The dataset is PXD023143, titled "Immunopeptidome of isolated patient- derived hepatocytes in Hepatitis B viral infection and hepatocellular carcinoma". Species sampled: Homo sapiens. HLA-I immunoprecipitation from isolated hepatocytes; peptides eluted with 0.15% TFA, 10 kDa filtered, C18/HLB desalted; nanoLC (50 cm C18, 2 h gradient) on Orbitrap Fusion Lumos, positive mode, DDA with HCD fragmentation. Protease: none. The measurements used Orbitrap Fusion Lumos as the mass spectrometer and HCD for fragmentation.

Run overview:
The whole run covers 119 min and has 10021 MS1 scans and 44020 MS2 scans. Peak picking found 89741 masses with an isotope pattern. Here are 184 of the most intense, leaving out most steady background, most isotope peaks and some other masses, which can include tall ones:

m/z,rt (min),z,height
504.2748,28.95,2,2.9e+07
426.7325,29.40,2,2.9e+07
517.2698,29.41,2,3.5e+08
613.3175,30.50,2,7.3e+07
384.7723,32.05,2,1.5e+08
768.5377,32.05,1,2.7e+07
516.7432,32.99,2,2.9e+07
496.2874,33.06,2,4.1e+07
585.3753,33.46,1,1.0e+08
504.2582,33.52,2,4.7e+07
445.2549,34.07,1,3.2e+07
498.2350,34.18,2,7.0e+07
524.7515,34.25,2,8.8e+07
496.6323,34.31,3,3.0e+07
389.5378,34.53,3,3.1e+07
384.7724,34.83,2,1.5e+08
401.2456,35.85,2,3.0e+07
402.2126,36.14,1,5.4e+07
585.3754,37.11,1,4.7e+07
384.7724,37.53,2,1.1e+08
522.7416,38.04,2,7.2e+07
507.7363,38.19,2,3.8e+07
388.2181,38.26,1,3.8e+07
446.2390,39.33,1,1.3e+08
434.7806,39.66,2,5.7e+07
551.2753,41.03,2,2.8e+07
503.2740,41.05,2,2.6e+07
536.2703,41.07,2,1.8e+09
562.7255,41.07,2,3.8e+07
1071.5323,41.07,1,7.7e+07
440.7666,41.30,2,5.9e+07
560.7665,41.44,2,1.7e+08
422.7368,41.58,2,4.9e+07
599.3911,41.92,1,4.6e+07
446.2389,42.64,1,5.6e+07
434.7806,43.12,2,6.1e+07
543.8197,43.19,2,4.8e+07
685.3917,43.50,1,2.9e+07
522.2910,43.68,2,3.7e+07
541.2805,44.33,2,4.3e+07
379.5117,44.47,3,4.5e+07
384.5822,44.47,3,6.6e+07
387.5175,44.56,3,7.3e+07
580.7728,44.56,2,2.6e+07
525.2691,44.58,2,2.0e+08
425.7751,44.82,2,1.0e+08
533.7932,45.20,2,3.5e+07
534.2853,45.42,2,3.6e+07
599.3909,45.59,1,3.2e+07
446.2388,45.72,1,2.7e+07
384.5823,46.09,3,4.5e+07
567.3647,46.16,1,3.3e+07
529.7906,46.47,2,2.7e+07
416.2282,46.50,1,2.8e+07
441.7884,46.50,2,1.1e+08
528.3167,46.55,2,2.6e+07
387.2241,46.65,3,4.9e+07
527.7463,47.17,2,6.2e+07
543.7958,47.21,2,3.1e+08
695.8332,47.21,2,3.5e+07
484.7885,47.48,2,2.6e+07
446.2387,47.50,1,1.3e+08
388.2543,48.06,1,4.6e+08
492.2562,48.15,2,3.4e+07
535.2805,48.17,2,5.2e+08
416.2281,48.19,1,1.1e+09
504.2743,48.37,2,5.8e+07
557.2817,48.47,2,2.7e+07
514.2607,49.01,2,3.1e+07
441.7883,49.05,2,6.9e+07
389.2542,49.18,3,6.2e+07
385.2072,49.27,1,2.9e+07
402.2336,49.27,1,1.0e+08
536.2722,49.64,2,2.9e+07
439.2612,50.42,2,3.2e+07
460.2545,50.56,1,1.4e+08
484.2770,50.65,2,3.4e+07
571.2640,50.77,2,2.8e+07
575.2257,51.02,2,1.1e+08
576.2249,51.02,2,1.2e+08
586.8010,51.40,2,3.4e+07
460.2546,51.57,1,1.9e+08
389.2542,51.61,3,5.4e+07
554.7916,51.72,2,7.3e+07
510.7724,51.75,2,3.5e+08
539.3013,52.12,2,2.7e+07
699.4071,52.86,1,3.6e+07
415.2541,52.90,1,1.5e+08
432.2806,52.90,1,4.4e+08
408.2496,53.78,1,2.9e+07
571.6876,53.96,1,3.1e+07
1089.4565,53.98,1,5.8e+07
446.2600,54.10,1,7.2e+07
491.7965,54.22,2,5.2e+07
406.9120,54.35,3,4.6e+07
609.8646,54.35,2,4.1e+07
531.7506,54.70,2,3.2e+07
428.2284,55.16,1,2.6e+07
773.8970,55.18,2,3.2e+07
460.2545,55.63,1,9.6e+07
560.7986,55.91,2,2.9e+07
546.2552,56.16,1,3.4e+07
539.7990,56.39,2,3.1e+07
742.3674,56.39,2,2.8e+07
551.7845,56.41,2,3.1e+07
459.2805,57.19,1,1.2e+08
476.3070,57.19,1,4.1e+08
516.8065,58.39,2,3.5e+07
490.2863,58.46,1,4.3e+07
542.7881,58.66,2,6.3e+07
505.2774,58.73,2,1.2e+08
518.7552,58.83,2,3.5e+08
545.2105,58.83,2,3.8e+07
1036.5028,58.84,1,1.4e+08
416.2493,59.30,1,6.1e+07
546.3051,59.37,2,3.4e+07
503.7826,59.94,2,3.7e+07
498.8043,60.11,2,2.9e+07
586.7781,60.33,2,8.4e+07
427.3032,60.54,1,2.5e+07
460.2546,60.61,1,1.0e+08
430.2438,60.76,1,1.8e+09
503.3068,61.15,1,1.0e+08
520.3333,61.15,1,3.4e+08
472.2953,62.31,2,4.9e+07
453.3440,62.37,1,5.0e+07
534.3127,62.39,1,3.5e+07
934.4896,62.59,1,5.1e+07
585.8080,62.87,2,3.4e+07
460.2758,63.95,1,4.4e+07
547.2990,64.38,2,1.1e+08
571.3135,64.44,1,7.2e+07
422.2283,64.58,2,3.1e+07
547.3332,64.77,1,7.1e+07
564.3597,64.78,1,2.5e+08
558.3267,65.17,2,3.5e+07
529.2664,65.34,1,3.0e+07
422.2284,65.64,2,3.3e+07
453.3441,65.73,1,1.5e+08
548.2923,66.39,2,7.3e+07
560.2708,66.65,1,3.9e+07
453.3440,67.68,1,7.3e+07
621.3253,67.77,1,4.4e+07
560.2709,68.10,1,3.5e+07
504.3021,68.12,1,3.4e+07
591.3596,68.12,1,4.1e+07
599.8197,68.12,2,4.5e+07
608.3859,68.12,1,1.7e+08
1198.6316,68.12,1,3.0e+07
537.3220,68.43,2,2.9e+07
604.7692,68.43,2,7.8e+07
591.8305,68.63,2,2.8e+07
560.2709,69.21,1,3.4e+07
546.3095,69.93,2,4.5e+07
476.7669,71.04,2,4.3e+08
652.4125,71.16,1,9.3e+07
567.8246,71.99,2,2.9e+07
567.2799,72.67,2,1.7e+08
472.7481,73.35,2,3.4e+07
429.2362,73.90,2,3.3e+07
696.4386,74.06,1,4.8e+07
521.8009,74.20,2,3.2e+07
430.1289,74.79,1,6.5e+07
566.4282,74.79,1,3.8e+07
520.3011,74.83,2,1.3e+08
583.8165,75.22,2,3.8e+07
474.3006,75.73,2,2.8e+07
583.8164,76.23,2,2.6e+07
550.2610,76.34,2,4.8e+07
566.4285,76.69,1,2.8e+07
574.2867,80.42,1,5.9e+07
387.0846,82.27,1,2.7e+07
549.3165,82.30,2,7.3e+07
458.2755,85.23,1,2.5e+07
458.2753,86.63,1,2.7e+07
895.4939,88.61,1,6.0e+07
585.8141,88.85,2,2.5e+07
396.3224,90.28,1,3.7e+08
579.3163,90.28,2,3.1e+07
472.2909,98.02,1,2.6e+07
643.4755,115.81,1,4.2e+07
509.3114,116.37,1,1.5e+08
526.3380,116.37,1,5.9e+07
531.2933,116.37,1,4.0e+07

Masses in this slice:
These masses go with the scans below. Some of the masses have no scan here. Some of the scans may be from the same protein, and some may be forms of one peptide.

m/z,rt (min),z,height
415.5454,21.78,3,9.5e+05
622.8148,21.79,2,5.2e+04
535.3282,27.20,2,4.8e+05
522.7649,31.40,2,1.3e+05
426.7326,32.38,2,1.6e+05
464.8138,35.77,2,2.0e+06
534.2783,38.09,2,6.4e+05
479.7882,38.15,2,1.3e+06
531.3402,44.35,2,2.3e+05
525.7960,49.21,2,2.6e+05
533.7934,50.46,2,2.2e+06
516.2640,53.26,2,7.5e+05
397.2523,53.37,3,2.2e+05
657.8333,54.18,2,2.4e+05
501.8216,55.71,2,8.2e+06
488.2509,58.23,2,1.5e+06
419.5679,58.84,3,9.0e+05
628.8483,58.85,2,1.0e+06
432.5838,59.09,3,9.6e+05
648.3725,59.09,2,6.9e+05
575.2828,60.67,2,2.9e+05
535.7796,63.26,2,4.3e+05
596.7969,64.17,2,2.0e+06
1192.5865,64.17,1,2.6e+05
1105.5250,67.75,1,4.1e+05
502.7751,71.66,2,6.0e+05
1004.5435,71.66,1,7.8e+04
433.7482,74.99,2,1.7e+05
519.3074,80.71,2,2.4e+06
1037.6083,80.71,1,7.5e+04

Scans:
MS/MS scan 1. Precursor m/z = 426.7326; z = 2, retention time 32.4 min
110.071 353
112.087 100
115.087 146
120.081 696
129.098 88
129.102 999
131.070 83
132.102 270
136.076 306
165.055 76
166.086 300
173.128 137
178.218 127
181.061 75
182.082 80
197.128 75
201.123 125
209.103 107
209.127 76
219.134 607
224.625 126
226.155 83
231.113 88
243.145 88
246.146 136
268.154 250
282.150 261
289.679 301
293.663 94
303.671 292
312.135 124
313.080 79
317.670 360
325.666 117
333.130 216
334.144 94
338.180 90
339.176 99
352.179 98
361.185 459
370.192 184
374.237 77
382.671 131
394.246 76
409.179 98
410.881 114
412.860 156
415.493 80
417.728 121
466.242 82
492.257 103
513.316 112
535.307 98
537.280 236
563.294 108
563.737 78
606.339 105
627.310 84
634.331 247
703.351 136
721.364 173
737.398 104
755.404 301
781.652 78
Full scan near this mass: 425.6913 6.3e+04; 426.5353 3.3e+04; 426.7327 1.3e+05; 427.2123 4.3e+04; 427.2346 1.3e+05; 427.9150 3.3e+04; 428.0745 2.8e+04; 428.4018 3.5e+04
Explained peaks: 132.102 y(1), 219.134 y(2), 627.310 y(6), 755.404 y(7), 226.155 b(2), 492.257 b(4), 563.294 b(5), 282.150 b(5)^2+, 634.331 b(6), 317.670 b(6)^2+, 721.364 b(7), 361.185 b(7)^2+, 201.123 y(2)-H2O, 737.398 y(7)-H2O, 209.127 b(2)-NH3, 703.351 b(7)-H2O, 352.179 b(7)-H2O^2+, 606.339 a(6), 417.728 parent-H2O^2+, 466.242 int KEHA, 110.071 Imm-H
Best match: PKEHAASL
Match confidence: 0.99

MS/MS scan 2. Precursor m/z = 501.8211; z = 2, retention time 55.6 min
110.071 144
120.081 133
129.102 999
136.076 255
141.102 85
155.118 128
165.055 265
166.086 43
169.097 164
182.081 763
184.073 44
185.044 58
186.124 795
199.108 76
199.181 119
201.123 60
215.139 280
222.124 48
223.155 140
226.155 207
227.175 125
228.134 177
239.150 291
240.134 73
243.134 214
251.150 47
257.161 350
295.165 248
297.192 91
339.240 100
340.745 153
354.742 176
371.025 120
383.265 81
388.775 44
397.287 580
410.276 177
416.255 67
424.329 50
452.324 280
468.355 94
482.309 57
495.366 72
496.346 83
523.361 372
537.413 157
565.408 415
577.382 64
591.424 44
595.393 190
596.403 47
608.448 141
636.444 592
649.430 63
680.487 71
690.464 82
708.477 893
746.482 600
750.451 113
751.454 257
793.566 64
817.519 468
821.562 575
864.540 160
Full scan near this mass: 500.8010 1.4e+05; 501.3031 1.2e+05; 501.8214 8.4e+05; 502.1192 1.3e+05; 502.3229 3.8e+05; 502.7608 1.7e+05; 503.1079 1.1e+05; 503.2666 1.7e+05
Explained peaks: 182.081 y(1), 295.165 y(2), 649.430 y(5), 746.482 y(6), 817.519 y(7), 186.124 b(2), 257.161 b(3), 482.309 b(5), 595.393 b(6), 708.477 b(7), 354.742 b(7)^2+, 821.562 b(8), 169.097 b(2)-NH3, 239.150 b(3)-H2O, 240.134 b(3)-NH3, 577.382 b(6)-H2O, 690.464 b(7)-H2O, 680.487 a(7), 793.566 a(8), 199.181 int LL-CO, 226.155 int PK, 227.175 int LL, 297.192 int KAP, 339.240 int PKL, 410.276 int APKL, 452.324 int PKLL, 468.355 int KLLI, 565.408 int PKLLI, 136.076 Imm-Y
Best match: GKAPKLLIY
Match confidence: 0.99

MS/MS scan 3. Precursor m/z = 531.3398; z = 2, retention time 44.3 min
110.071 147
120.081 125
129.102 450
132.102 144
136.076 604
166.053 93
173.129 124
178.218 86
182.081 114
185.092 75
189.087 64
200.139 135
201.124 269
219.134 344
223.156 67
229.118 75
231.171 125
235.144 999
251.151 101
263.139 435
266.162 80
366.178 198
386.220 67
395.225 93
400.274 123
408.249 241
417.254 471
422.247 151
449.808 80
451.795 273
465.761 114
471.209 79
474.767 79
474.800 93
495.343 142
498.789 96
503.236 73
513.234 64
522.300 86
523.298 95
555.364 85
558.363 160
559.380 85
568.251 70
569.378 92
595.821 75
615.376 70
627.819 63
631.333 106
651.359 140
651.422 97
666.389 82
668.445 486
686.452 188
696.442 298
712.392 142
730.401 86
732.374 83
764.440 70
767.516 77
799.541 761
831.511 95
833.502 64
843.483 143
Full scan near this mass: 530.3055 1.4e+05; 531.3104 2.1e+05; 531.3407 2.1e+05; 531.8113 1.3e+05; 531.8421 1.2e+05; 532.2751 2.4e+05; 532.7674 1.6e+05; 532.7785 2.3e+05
Explained peaks: 132.102 y(1), 231.171 y(2), 558.363 y(5), 686.452 y(6), 799.541 y(7), 400.274 y(7)^2+, 449.808 y(8)^2+, 263.139 b(2), 831.511 b(7), 235.144 a(2), 136.076 Imm-Y
Best match: YVLKKAQVL
Match confidence: 0.99
Probable second peptide in the scan: DIHHKVLSL/2 at m/z 531.31, with 219.134 y(2), 229.118 b(2), 366.178 b(3), 503.236 b(4), 559.380 y(5), 631.333 b(5), 696.442 y(6), 730.401 b(6), 833.502 y(7), 843.483 b(7)

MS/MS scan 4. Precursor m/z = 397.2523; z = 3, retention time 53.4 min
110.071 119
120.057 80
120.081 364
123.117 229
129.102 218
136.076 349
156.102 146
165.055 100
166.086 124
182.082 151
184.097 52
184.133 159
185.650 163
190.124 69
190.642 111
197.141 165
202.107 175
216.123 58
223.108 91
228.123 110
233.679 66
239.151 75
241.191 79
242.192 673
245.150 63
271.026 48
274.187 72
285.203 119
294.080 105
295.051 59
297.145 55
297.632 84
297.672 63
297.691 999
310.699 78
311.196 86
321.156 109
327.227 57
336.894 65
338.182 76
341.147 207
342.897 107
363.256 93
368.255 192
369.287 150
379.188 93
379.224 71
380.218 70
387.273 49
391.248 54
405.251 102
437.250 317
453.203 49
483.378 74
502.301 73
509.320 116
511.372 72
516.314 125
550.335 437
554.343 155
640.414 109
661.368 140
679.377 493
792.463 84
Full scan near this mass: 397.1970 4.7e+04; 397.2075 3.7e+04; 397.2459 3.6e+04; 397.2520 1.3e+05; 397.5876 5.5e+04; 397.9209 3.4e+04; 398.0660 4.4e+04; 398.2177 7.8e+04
Explained peaks: 182.082 y(1), 338.182 y(2), 437.250 y(3), 550.335 y(4), 679.377 y(5), 792.463 y(6), 285.203 b(2), 511.372 b(4), 640.414 b(5), 321.156 y(2)-NH3, 661.368 y(5)-H2O, 190.642 b(3)-H2O^2+, 483.378 a(4), 391.248 parent-H2O^3+, 136.076 Imm-Y
Best match: RKLLELVRY
Match confidence: 0.99

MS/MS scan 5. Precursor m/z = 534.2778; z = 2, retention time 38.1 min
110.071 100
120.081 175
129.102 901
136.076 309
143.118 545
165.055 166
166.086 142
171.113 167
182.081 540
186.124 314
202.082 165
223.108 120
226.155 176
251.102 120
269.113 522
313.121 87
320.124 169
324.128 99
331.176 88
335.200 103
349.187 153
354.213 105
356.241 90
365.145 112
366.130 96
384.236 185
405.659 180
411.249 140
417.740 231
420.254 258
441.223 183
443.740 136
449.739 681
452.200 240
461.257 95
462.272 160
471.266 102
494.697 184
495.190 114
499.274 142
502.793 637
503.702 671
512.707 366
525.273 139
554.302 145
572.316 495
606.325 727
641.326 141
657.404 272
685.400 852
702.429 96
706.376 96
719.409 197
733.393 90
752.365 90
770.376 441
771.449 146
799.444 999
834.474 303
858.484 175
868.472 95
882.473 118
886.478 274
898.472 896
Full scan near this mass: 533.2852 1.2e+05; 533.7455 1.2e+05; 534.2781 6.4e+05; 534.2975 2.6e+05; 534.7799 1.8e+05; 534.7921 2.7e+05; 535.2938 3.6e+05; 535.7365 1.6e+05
Explained peaks: 182.081 y(1), 269.113 y(2), 384.236 b(3), 471.266 b(4), 572.316 b(5), 685.400 b(6), 799.444 b(7), 886.478 b(8), 443.740 b(8)^2+, 251.102 y(2)-H2O, 365.145 y(3)-H2O, 366.130 y(3)-NH3, 554.302 b(5)-H2O, 868.472 b(8)-H2O, 356.241 a(3), 657.404 a(6), 771.449 a(7), 858.484 a(8), 525.273 parent-H2O^2+, 136.076 Imm-Y
Best match: RQVSTLNSY
Match confidence: 0.99
Probable second peptide in the scan: GKYIPKQSF/2 at m/z 534.30, with 166.086 y(1), 186.124 b(2), 349.187 b(3), 462.272 b(4), 606.325 y(5), 719.409 y(6), 882.473 y(7)

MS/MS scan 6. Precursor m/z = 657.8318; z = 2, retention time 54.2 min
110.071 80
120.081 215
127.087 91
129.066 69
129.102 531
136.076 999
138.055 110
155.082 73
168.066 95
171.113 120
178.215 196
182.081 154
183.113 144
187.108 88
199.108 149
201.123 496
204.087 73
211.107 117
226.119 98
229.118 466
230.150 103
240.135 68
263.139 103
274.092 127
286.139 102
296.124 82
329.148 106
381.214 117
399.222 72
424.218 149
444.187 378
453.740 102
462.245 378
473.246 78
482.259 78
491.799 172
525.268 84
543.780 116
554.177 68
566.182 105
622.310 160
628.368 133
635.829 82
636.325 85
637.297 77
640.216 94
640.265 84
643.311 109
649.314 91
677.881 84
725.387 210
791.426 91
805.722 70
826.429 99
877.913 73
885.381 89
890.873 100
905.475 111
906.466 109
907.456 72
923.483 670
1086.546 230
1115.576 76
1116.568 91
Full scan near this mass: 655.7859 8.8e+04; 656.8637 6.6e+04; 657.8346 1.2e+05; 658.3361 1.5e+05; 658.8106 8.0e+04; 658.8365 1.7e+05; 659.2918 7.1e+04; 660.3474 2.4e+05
Explained peaks: 182.081 y(1), 296.124 y(2), 424.218 y(3), 525.268 y(4), 725.387 y(6), 826.429 y(7), 923.483 y(8), 462.245 y(8)^2+, 1086.546 y(9), 543.780 y(9)^2+, 229.118 b(2), 905.475 y(8)-H2O, 906.466 y(8)-NH3, 211.107 b(2)-H2O, 1115.576 b(10)-H2O, 201.123 a(2), 649.314 parent-NH3^2+, 171.113 int PT-CO, 199.108 int PT, 230.150 int TK, 263.139 int VY, 286.139 int PTS, 399.222 int PTSL, 628.368 int PTSLTK, 136.076 Imm-Y
Best match: EVYPTSLTKNY
Match confidence: 0.99

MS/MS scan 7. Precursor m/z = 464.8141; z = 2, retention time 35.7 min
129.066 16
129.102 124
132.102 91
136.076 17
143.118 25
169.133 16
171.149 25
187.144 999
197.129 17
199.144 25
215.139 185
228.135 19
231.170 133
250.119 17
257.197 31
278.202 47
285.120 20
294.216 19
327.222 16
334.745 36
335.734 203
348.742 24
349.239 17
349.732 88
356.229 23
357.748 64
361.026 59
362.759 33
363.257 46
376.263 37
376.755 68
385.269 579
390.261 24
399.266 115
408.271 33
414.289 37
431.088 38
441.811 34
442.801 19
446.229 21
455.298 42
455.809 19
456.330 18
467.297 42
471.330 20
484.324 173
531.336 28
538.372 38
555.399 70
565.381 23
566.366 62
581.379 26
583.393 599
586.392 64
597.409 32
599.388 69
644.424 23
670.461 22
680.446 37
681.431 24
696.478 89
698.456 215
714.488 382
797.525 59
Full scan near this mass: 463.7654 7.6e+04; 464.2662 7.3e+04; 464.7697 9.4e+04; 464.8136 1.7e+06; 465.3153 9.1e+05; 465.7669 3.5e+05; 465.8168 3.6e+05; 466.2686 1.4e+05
Explained peaks: 132.102 y(1), 231.170 y(2), 586.392 y(5), 714.488 y(6), 357.748 y(6)^2+, 414.289 y(7)^2+, 215.139 b(2), 471.330 b(4), 599.388 b(5), 698.456 b(6), 349.732 b(6)^2+, 797.525 b(7), 399.266 b(7)^2+, 197.129 b(2)-H2O, 581.379 b(5)-H2O, 680.446 b(6)-H2O, 681.431 b(6)-NH3, 390.261 b(7)-H2O^2+, 187.144 a(2), 670.461 a(6), 455.809 parent-H2O^2+, 171.149 int VV-CO, 199.144 int VV, 228.135 int QV, 257.197 int KK, 356.229 int KQV, 455.298 int KQVV, 484.324 int KKQV
Best match: TIKKQVVL
Match confidence: 0.99

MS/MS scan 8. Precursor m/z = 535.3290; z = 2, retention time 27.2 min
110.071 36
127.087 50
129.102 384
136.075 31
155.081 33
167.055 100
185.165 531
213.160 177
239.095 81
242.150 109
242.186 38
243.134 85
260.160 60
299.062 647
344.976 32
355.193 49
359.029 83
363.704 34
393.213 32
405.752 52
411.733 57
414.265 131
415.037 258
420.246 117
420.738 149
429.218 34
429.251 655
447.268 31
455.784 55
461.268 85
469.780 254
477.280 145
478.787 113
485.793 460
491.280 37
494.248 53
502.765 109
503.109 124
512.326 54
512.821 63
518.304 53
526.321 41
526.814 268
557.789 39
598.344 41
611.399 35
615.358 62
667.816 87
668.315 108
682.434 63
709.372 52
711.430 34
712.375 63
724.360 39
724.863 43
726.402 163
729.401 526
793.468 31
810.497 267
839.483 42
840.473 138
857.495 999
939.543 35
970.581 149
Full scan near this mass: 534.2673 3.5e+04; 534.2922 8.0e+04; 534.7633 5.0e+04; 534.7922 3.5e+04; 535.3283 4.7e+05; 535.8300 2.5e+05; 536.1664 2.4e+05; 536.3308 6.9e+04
Explained peaks: 260.160 y(2), 615.358 y(5), 729.401 y(6), 857.495 y(7), 429.251 y(7)^2+, 970.581 y(8), 485.793 y(8)^2+, 213.160 b(2), 611.399 b(5), 682.434 b(6), 810.497 b(7), 405.752 b(7)^2+, 469.780 b(8)^2+, 242.150 y(2)-H2O, 243.134 y(2)-NH3, 712.375 y(6)-NH3, 840.473 y(7)-NH3, 420.738 y(7)-NH3^2+, 477.280 y(8)-NH3^2+, 793.468 b(7)-NH3, 461.268 b(8)-NH3^2+, 185.165 a(2), 526.321 parent-H2O^2+, 526.814 parent-NH3^2+, 242.186 int LK
Best match: VLKNRAQQL
Match confidence: 0.99

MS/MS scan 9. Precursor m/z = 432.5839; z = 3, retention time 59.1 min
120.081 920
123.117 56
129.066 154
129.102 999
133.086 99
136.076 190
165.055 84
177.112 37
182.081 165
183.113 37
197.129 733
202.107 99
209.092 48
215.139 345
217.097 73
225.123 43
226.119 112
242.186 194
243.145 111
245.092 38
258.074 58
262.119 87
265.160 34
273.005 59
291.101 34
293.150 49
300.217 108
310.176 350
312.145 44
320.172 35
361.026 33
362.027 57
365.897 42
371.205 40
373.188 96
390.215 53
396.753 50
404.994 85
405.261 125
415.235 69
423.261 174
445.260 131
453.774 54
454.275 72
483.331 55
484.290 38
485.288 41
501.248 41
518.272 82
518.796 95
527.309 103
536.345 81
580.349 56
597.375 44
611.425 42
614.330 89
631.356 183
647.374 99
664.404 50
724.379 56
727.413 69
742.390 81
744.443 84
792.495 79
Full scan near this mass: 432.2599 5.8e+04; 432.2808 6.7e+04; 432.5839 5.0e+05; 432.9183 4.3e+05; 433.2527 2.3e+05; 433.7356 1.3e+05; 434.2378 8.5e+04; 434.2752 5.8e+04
Explained peaks: 182.081 y(1), 310.176 y(2), 423.261 y(3), 536.345 y(4), 664.404 y(5), 792.495 y(6), 396.753 y(6)^2+, 453.774 y(7)^2+, 527.309 y(8)^2+, 293.150 y(2)-NH3, 647.374 y(5)-NH3, 445.260 y(7)-NH3^2+, 518.796 y(8)-NH3^2+, 225.123 b(2)-H2O, 614.330 b(5)-H2O, 742.390 b(6)-H2O, 215.139 a(2), 371.205 int NKQ, 390.215 int FNK, 483.331 int KQIL, 484.290 int NKQI, 518.272 int FNKQ, 120.081 Imm-F, 136.076 Imm-Y
Best match: EIFNKQILKY
Match confidence: 0.99

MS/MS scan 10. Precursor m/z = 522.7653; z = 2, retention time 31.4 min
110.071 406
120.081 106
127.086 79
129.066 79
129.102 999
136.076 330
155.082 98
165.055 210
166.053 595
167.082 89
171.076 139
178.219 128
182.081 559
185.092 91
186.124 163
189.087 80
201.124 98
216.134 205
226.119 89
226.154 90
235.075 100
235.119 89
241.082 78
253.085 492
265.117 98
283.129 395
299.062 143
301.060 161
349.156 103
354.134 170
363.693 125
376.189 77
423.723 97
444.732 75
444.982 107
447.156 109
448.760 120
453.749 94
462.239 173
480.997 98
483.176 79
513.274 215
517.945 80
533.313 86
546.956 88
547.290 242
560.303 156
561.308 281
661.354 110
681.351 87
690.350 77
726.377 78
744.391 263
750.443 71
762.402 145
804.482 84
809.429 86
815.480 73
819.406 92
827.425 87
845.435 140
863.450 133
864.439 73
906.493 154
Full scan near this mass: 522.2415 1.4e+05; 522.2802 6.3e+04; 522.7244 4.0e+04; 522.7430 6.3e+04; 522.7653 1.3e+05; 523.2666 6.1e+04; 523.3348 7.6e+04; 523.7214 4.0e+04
Explained peaks: 182.081 y(1), 283.129 y(2), 216.134 b(2), 560.303 b(6), 661.354 b(7), 762.402 b(8), 863.450 b(9), 265.117 y(2)-H2O, 744.391 b(8)-H2O, 845.435 b(9)-H2O, 136.076 Imm-Y
Best match: SKTGSVTTTY
Match confidence: 0.99

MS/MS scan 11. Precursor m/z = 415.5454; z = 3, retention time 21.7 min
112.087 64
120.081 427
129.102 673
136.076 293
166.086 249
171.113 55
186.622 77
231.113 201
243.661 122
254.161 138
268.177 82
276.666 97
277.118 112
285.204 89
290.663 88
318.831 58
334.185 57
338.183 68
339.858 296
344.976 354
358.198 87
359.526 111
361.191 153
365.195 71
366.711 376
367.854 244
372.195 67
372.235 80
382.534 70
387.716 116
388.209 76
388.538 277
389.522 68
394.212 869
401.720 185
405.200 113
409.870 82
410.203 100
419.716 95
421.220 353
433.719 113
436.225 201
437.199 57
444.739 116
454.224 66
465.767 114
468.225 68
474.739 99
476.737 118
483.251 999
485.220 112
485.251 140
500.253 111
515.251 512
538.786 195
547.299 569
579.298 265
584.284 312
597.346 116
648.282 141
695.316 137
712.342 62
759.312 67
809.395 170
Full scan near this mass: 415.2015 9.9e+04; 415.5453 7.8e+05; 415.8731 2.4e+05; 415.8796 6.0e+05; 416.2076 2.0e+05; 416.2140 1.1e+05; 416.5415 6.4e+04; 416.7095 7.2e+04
Explained peaks: 338.183 y(2), 485.220 y(3), 648.282 y(4), 437.199 y(6)^2+, 515.251 y(7)^2+, 579.298 y(8)^2+, 372.235 b(3), 186.622 b(3)^2+, 597.346 b(5), 454.224 b(7)^2+, 421.220 y(3)-CH4SO, 584.284 y(4)-CH4SO, 712.342 y(5)-CH4SO, 759.312 y(5)-NH3, 809.395 y(6)-CH4SO, 405.200 y(6)-CH4SO^2+, 483.251 y(7)-CH4SO^2+, 547.299 y(8)-CH4SO^2+, 290.663 b(5)-NH3^2+, 372.195 b(6)-NH3^2+, 394.212 parent-CH4SO^3+, 409.870 parent-NH3^3+, 112.087 Imm-R-NH3, 136.076 Imm-Y, 410.203 parent-NH3^3+ isotope
Best match: SKRPQYM(+15.99)RY
Match confidence: 0.99

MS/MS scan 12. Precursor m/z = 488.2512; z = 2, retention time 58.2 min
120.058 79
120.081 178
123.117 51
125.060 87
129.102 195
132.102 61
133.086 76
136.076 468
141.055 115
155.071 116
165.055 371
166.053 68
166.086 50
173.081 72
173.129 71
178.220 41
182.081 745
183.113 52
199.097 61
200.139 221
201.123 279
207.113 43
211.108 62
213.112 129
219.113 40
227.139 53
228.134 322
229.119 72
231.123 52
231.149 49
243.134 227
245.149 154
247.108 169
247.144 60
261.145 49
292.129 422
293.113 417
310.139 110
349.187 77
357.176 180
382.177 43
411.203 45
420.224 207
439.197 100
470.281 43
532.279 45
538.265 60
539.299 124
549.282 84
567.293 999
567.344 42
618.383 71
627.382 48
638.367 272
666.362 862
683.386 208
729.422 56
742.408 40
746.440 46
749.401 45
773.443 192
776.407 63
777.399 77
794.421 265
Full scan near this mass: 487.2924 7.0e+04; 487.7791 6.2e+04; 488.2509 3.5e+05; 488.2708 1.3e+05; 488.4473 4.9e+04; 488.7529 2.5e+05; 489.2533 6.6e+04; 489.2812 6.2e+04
Explained peaks: 182.081 y(1), 310.139 y(2), 349.187 b(3), 420.224 b(4), 567.293 b(5), 666.362 b(6), 794.421 b(7), 292.129 y(2)-H2O, 293.113 y(2)-NH3, 538.265 y(4)-H2O, 549.282 b(5)-H2O, 776.407 b(7)-H2O, 777.399 b(7)-NH3, 539.299 a(5), 638.367 a(6), 200.139 int VQ-CO, 219.113 int AF, 228.134 int VQ, 247.144 int FV, 382.177 int YAF, 439.197 int GYAF, 120.081 Imm-F, 136.076 Imm-Y
Best match: KGYAFVQY
Match confidence: 0.99

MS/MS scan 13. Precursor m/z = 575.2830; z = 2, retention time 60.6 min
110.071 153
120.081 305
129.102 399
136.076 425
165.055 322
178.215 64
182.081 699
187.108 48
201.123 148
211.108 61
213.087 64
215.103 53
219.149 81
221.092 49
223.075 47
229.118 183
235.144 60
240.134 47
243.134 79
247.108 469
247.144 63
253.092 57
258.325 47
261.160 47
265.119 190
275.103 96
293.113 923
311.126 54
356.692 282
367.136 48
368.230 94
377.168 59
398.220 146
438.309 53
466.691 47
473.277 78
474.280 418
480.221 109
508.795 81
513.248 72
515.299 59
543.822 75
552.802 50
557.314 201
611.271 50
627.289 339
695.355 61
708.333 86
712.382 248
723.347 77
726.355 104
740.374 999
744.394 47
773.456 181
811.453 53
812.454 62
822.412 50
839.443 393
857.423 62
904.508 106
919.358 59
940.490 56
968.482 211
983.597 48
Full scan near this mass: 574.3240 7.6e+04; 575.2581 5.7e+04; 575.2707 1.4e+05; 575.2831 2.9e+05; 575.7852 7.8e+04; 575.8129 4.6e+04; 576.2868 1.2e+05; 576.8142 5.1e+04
Explained peaks: 182.081 y(1), 311.126 y(2), 261.160 b(2), 398.220 b(3), 513.248 b(4), 627.289 b(5), 740.374 b(6), 839.443 b(7), 968.482 b(8), 293.113 y(2)-H2O, 723.347 b(6)-NH3, 822.412 b(7)-NH3, 712.382 a(6), 940.490 a(8), 201.123 int VE-CO, 211.108 int VE-H2O, 229.118 int VE, 253.092 int HD, 367.136 int HDN, 480.221 int LHDN, 110.071 Imm-H, 120.081 Imm-F, 136.076 Imm-Y
Best match: FLHDNIVEY
Match confidence: 0.99

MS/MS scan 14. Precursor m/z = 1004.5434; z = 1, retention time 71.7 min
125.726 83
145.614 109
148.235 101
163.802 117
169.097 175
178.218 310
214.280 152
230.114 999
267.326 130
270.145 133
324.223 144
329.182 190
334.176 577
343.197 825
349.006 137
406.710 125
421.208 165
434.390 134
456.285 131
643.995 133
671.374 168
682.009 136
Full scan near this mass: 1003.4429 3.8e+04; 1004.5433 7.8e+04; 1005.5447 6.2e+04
Explained peaks: 334.176 y(3), 421.208 y(4), 230.114 b(2), 343.197 b(3), 456.285 b(4), 671.374 b(6), 169.097 int PA, 329.182 int LQS
Best match: TQILQSPAF
Match confidence: 0.99

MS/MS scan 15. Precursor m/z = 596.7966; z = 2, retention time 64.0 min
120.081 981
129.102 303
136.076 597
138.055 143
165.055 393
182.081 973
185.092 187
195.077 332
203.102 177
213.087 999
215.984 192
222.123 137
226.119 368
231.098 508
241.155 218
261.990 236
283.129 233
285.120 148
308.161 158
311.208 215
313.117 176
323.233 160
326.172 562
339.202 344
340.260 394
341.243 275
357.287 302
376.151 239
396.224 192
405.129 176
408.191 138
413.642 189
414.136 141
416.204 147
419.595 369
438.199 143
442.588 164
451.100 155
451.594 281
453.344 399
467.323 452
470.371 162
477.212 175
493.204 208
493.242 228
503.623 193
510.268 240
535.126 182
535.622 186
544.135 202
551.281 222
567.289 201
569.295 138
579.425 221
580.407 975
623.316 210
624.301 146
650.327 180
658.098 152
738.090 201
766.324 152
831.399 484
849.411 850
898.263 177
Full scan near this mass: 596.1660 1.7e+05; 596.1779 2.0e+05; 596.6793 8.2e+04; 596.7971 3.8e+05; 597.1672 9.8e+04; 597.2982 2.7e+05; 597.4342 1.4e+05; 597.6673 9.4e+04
Explained peaks: 182.081 y(1), 283.129 y(2), 624.301 y(6), 849.411 y(9), 231.098 b(2), 569.295 b(6), 493.204 y(5)-H2O, 831.399 y(9)-H2O, 213.087 b(2)-H2O, 326.172 b(3)-H2O, 551.281 b(6)-H2O, 203.102 a(2), 226.119 int PGA, 339.202 int IPGA, 396.224 int PGALG, 510.268 int PGALGN, 136.076 Imm-Y
Best match: ETIPGALGNGTY
Match confidence: 0.90

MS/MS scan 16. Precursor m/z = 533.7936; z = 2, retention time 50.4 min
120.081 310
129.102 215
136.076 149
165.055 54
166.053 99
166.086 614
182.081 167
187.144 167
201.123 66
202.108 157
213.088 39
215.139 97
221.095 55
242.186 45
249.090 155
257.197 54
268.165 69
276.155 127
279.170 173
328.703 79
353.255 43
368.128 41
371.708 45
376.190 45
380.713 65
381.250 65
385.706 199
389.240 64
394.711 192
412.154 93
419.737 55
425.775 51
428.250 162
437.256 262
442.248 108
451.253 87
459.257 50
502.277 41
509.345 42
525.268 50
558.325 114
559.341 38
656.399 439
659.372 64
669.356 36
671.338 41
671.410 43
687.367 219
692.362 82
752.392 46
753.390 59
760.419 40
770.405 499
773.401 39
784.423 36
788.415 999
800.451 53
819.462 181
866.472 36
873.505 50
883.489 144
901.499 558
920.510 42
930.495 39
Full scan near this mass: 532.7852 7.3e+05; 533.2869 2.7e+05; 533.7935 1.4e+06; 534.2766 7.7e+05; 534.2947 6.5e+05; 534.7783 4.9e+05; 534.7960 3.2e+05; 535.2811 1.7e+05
Explained peaks: 166.086 y(1), 279.170 y(2), 257.197 b(2), 459.257 b(4), 558.325 b(5), 687.367 b(6), 788.415 b(7), 394.711 b(7)^2+, 901.499 b(8), 451.253 b(8)^2+, 669.356 b(6)-H2O, 770.405 b(7)-H2O, 385.706 b(7)-H2O^2+, 883.489 b(8)-H2O, 442.248 b(8)-H2O^2+, 659.372 a(6), 760.419 a(7), 873.505 a(8), 187.144 int TI-CO, 215.139 int TI, 120.081 Imm-F
Best match: KKSDVETIF
Match confidence: 0.99

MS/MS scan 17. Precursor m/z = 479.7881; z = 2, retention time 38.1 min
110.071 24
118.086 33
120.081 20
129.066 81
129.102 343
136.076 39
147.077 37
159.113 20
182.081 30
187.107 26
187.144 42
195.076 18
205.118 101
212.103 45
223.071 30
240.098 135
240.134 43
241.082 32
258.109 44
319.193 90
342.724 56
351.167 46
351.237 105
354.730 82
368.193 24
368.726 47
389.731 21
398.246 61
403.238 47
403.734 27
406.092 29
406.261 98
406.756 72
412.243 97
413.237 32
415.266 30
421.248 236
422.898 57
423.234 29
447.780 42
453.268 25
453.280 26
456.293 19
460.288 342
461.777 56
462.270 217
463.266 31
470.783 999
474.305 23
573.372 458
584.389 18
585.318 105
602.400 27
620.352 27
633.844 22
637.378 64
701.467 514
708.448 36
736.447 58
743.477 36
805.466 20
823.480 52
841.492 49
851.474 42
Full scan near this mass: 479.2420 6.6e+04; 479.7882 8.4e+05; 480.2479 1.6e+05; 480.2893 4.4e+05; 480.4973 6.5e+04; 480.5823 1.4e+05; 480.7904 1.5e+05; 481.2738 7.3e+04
Explained peaks: 118.086 y(1), 205.118 y(2), 460.288 y(4), 573.372 y(5), 701.467 y(6), 351.237 y(6)^2+, 415.266 y(7)^2+, 258.109 b(2), 841.492 b(7), 421.248 b(7)^2+, 187.107 y(2)-H2O, 342.724 y(6)-NH3^2+, 406.261 y(7)-H2O^2+, 406.756 y(7)-NH3^2+, 240.098 b(2)-H2O, 241.082 b(2)-NH3, 368.193 b(3)-H2O, 637.378 b(5)-H2O, 319.193 b(5)-H2O^2+, 736.447 b(6)-H2O, 368.726 b(6)-H2O^2+, 823.480 b(7)-H2O, 412.243 b(7)-H2O^2+, 470.783 parent-H2O^2+, 456.293 int IRVS
Best match: EQKIRVSV
Match confidence: 0.99

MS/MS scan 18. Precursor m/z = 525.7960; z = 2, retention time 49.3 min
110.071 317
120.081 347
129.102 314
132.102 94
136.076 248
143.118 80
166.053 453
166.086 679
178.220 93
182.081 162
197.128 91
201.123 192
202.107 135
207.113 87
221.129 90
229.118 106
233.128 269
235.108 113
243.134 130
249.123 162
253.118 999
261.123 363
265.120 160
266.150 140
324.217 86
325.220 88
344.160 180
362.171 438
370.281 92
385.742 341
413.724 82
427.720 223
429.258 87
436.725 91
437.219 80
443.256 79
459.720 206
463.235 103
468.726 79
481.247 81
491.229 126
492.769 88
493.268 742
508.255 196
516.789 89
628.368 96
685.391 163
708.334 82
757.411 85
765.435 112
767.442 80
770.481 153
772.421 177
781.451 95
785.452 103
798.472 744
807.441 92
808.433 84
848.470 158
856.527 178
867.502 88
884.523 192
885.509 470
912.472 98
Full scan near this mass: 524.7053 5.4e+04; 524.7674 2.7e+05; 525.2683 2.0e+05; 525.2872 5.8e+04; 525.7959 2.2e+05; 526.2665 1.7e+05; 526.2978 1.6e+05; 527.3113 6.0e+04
Explained peaks: 166.086 y(1), 253.118 y(2), 370.281 b(3), 628.368 b(5), 685.391 b(6), 798.472 b(7), 885.509 b(8), 443.256 b(8)^2+, 235.108 y(2)-H2O, 781.451 b(7)-NH3, 867.502 b(8)-H2O, 770.481 a(7), 516.789 parent-H2O^2+, 120.081 Imm-F
Best match: KKLEEGISF
Match confidence: 0.99

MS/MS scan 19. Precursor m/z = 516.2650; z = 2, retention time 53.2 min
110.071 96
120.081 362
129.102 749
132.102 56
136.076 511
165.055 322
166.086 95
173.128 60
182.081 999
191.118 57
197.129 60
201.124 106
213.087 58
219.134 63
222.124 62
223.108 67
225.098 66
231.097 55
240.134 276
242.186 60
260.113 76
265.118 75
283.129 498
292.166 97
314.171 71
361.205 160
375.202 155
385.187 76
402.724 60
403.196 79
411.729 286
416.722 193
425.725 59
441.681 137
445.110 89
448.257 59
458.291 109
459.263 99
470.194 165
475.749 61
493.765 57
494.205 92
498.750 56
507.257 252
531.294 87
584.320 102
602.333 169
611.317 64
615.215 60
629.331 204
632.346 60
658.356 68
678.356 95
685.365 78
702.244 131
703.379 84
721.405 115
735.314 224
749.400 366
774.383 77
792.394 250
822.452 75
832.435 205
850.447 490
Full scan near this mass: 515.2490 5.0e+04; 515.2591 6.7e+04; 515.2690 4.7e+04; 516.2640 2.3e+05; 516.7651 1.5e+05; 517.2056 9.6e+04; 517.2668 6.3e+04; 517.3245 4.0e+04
Explained peaks: 182.081 y(1), 283.129 y(2), 629.331 y(5), 792.394 y(6), 240.134 b(2), 403.196 b(3), 531.294 b(4), 602.333 b(5), 749.400 b(6), 375.202 b(6)^2+, 850.447 b(7), 425.725 b(7)^2+, 265.118 y(2)-H2O, 611.317 y(5)-H2O, 774.383 y(6)-H2O, 222.124 b(2)-H2O, 223.108 b(2)-NH3, 385.187 b(3)-H2O, 584.320 b(5)-H2O, 832.435 b(7)-H2O, 416.722 b(7)-H2O^2+, 721.405 a(6), 822.452 a(7), 507.257 parent-H2O^2+, 292.166 int KY, 448.257 int KAFT, 120.081 Imm-F, 136.076 Imm-Y
Best match: (-17.03)-QKYKAFTY
Match confidence: 0.99

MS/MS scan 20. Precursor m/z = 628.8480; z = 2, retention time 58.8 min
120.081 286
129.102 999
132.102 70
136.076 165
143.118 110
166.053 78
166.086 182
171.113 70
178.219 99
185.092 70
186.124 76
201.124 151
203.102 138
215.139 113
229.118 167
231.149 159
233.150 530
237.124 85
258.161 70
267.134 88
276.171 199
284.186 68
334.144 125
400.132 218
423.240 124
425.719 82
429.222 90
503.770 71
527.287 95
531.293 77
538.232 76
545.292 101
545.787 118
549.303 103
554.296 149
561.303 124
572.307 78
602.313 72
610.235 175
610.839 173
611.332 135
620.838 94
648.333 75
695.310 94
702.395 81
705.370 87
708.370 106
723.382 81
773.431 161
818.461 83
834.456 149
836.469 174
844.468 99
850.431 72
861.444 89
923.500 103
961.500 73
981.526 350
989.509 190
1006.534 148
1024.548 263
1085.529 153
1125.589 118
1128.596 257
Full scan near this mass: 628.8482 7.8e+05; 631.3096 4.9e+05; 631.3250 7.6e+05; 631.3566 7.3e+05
Explained peaks: 132.102 y(1), 233.150 y(2), 834.456 y(8), 981.526 y(9), 1128.596 y(10), 276.171 b(2), 423.240 b(3), 723.382 b(6), 836.469 b(7), 923.500 b(8), 1024.548 b(9), 1125.589 b(10), 215.139 y(2)-H2O, 258.161 b(2)-H2O, 705.370 b(6)-H2O, 818.461 b(7)-H2O, 1006.534 b(9)-H2O, 503.770 b(9)-H2O^2+, 554.296 b(10)-H2O^2+, 120.081 Imm-F
Best match: KFFGKDISTTL
Match confidence: 0.99

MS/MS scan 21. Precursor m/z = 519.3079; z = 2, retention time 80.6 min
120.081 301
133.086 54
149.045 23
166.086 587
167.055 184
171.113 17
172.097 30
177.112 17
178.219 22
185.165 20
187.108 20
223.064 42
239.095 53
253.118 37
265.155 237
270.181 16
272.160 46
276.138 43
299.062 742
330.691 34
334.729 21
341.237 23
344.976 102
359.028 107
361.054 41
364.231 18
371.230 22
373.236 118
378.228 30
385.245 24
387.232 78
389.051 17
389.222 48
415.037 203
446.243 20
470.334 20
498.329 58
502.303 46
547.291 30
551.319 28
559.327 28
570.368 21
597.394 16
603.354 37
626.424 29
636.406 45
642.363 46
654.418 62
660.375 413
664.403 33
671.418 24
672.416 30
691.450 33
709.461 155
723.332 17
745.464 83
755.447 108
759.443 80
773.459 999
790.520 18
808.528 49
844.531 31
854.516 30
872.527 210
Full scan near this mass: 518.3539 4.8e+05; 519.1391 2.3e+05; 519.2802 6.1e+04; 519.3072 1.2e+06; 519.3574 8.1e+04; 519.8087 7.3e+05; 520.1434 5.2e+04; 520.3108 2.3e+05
Explained peaks: 166.086 y(1), 265.155 y(2), 276.138 b(2), 389.222 b(3), 502.303 b(4), 603.354 b(5), 660.375 b(6), 330.691 b(6)^2+, 773.459 b(7), 387.232 b(7)^2+, 872.527 b(8), 642.363 b(6)-H2O, 709.461 b(7)-CH4SO, 755.447 b(7)-H2O, 378.228 b(7)-H2O^2+, 808.528 b(8)-CH4SO, 854.516 b(8)-H2O, 745.464 a(7), 844.531 a(8), 171.113 int GL, 270.181 int GLV, 272.160 int LTG, 371.230 int TGLV, 385.245 int LLTG, 120.081 Imm-F
Best match: M(+15.99)KLLTGLVF
Match confidence: 0.99

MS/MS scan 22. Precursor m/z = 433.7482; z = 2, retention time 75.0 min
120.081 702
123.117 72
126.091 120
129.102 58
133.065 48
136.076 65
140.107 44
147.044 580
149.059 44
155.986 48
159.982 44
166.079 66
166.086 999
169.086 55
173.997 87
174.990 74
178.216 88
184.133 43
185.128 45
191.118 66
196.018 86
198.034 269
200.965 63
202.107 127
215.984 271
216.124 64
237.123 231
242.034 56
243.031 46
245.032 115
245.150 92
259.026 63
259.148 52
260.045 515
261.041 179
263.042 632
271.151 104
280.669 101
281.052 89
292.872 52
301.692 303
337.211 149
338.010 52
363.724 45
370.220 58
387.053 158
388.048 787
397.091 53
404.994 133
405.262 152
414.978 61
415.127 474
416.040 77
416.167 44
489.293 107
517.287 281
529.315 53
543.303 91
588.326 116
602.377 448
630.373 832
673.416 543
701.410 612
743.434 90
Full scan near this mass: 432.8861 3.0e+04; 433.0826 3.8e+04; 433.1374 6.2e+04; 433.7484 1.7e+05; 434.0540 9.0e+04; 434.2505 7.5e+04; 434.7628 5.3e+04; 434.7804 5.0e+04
Explained peaks: 166.086 y(1), 237.123 y(2), 271.151 b(3), 370.220 b(4), 517.287 b(5), 259.148 b(5)^2+, 630.373 b(6), 701.410 b(7), 489.293 a(5), 602.377 a(6), 673.416 a(7), 120.081 Imm-F
Best match: GGRVFLAF
Match confidence: 0.55
Alternative assignments: VRNFLAF, probability 0.45
Different peptides fit this precursor.

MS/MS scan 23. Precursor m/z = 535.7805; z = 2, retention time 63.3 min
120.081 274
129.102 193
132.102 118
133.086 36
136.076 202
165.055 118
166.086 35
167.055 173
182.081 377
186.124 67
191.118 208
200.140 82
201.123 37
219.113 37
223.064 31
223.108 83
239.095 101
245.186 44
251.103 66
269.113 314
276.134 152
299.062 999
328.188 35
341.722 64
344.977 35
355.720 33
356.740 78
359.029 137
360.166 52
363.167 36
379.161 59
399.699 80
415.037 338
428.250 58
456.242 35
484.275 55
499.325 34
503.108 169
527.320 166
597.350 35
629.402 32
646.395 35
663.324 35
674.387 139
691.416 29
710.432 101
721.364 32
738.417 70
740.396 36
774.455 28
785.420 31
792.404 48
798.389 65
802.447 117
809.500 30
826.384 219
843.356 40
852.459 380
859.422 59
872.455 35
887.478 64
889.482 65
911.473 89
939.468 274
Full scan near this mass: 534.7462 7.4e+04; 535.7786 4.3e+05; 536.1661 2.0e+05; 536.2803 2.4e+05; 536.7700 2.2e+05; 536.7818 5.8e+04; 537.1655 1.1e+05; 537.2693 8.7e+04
Explained peaks: 182.081 y(1), 269.113 y(2), 200.140 b(2), 428.250 b(4), 527.320 b(5), 674.387 b(6), 802.447 b(7), 889.482 b(8), 251.103 y(2)-H2O, 379.161 y(3)-H2O, 785.420 b(7)-NH3, 872.455 b(8)-NH3, 499.325 a(5), 646.395 a(6), 774.455 a(7), 328.188 int LDV, 363.167 int FQS, 120.081 Imm-F, 136.076 Imm-Y
Best match: AKLDVFQSY
Match confidence: 0.99

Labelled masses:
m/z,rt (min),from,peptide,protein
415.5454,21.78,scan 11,SKRPQYM(+15.99)RY,SLC10A1
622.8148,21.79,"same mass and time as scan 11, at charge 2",SKRPQYM(+15.99)RY,SLC10A1
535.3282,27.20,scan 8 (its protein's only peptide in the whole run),VLKNRAQQL,COA7 (rests on one peptide)
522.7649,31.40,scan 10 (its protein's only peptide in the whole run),SKTGSVTTTY,TGFBR1 (rests on one peptide)
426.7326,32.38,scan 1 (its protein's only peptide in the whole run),PKEHAASL,COMMD4 (rests on one peptide)
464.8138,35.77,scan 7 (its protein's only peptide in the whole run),TIKKQVVL,CD36 (rests on one peptide)
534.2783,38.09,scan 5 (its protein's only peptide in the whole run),RQVSTLNSY,ZNF267 (rests on one peptide)
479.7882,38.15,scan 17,EQKIRVSV,KHK
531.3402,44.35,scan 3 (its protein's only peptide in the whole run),YVLKKAQVL,USP20 (rests on one peptide)
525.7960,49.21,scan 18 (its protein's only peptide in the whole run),KKLEEGISF,TIGD2 (rests on one peptide)
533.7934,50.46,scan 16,KKSDVETIF,RALY
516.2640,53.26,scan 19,(-17.03)-QKYKAFTY,ADD3
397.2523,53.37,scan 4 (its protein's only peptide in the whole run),RKLLELVRY,STAB2 (rests on one peptide)
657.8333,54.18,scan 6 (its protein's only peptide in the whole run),EVYPTSLTKNY,UGT2B15 (rests on one peptide)
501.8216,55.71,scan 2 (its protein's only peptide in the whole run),GKAPKLLIY,IGLV1-36 (or a close relative) (rests on one peptide)
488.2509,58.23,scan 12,KGYAFVQY,RALY (or a close relative)
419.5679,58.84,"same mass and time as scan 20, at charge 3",KFFGKDISTTL,HSPH1
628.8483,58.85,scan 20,KFFGKDISTTL,HSPH1
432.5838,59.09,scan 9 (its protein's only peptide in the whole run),EIFNKQILKY,FAT4 (rests on one peptide)
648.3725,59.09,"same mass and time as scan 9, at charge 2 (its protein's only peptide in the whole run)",EIFNKQILKY,FAT4 (rests on one peptide)
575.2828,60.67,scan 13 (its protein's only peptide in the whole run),FLHDNIVEY,ETNPPL (rests on one peptide)
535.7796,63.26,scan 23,AKLDVFQSY,GOLGA4
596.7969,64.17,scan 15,ETIPGALGNGTY,SLC10A1
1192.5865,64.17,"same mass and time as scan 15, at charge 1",ETIPGALGNGTY,SLC10A1
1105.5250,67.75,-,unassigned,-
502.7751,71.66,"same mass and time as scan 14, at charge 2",TQILQSPAF,ADD3
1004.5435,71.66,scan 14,TQILQSPAF,ADD3
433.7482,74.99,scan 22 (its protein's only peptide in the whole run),GGRVFLAF (uncertain),"ADGRE5, if the peptide is right (rests on one peptide)"
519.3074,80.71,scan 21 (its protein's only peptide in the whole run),M(+15.99)KLLTGLVF,SAA1 (or a close relative) (rests on one peptide)
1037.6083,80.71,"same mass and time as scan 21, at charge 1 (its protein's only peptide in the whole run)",M(+15.99)KLLTGLVF,SAA1 (or a close relative) (rests on one peptide)

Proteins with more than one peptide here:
- Scans 11 and 15: 2 peptides of Hepatic sodium/bile acid cotransporter (SLC10A1, Q14973). These scans cover residues 178-186 and 328-339 of its 349 residues.
- Scans 12 and 16: 2 peptides of RNA-binding protein Raly (RALY, Q9UKM9). These scans cover residues 34-42 and 55-62 of its 306 residues. 1 of the peptides could also come from a close relative.
- Scans 14 and 19: 2 peptides of Gamma-adducin (ADD3, Q9UEY8). These scans cover residues 59-67 and 339-346 of its 706 residues.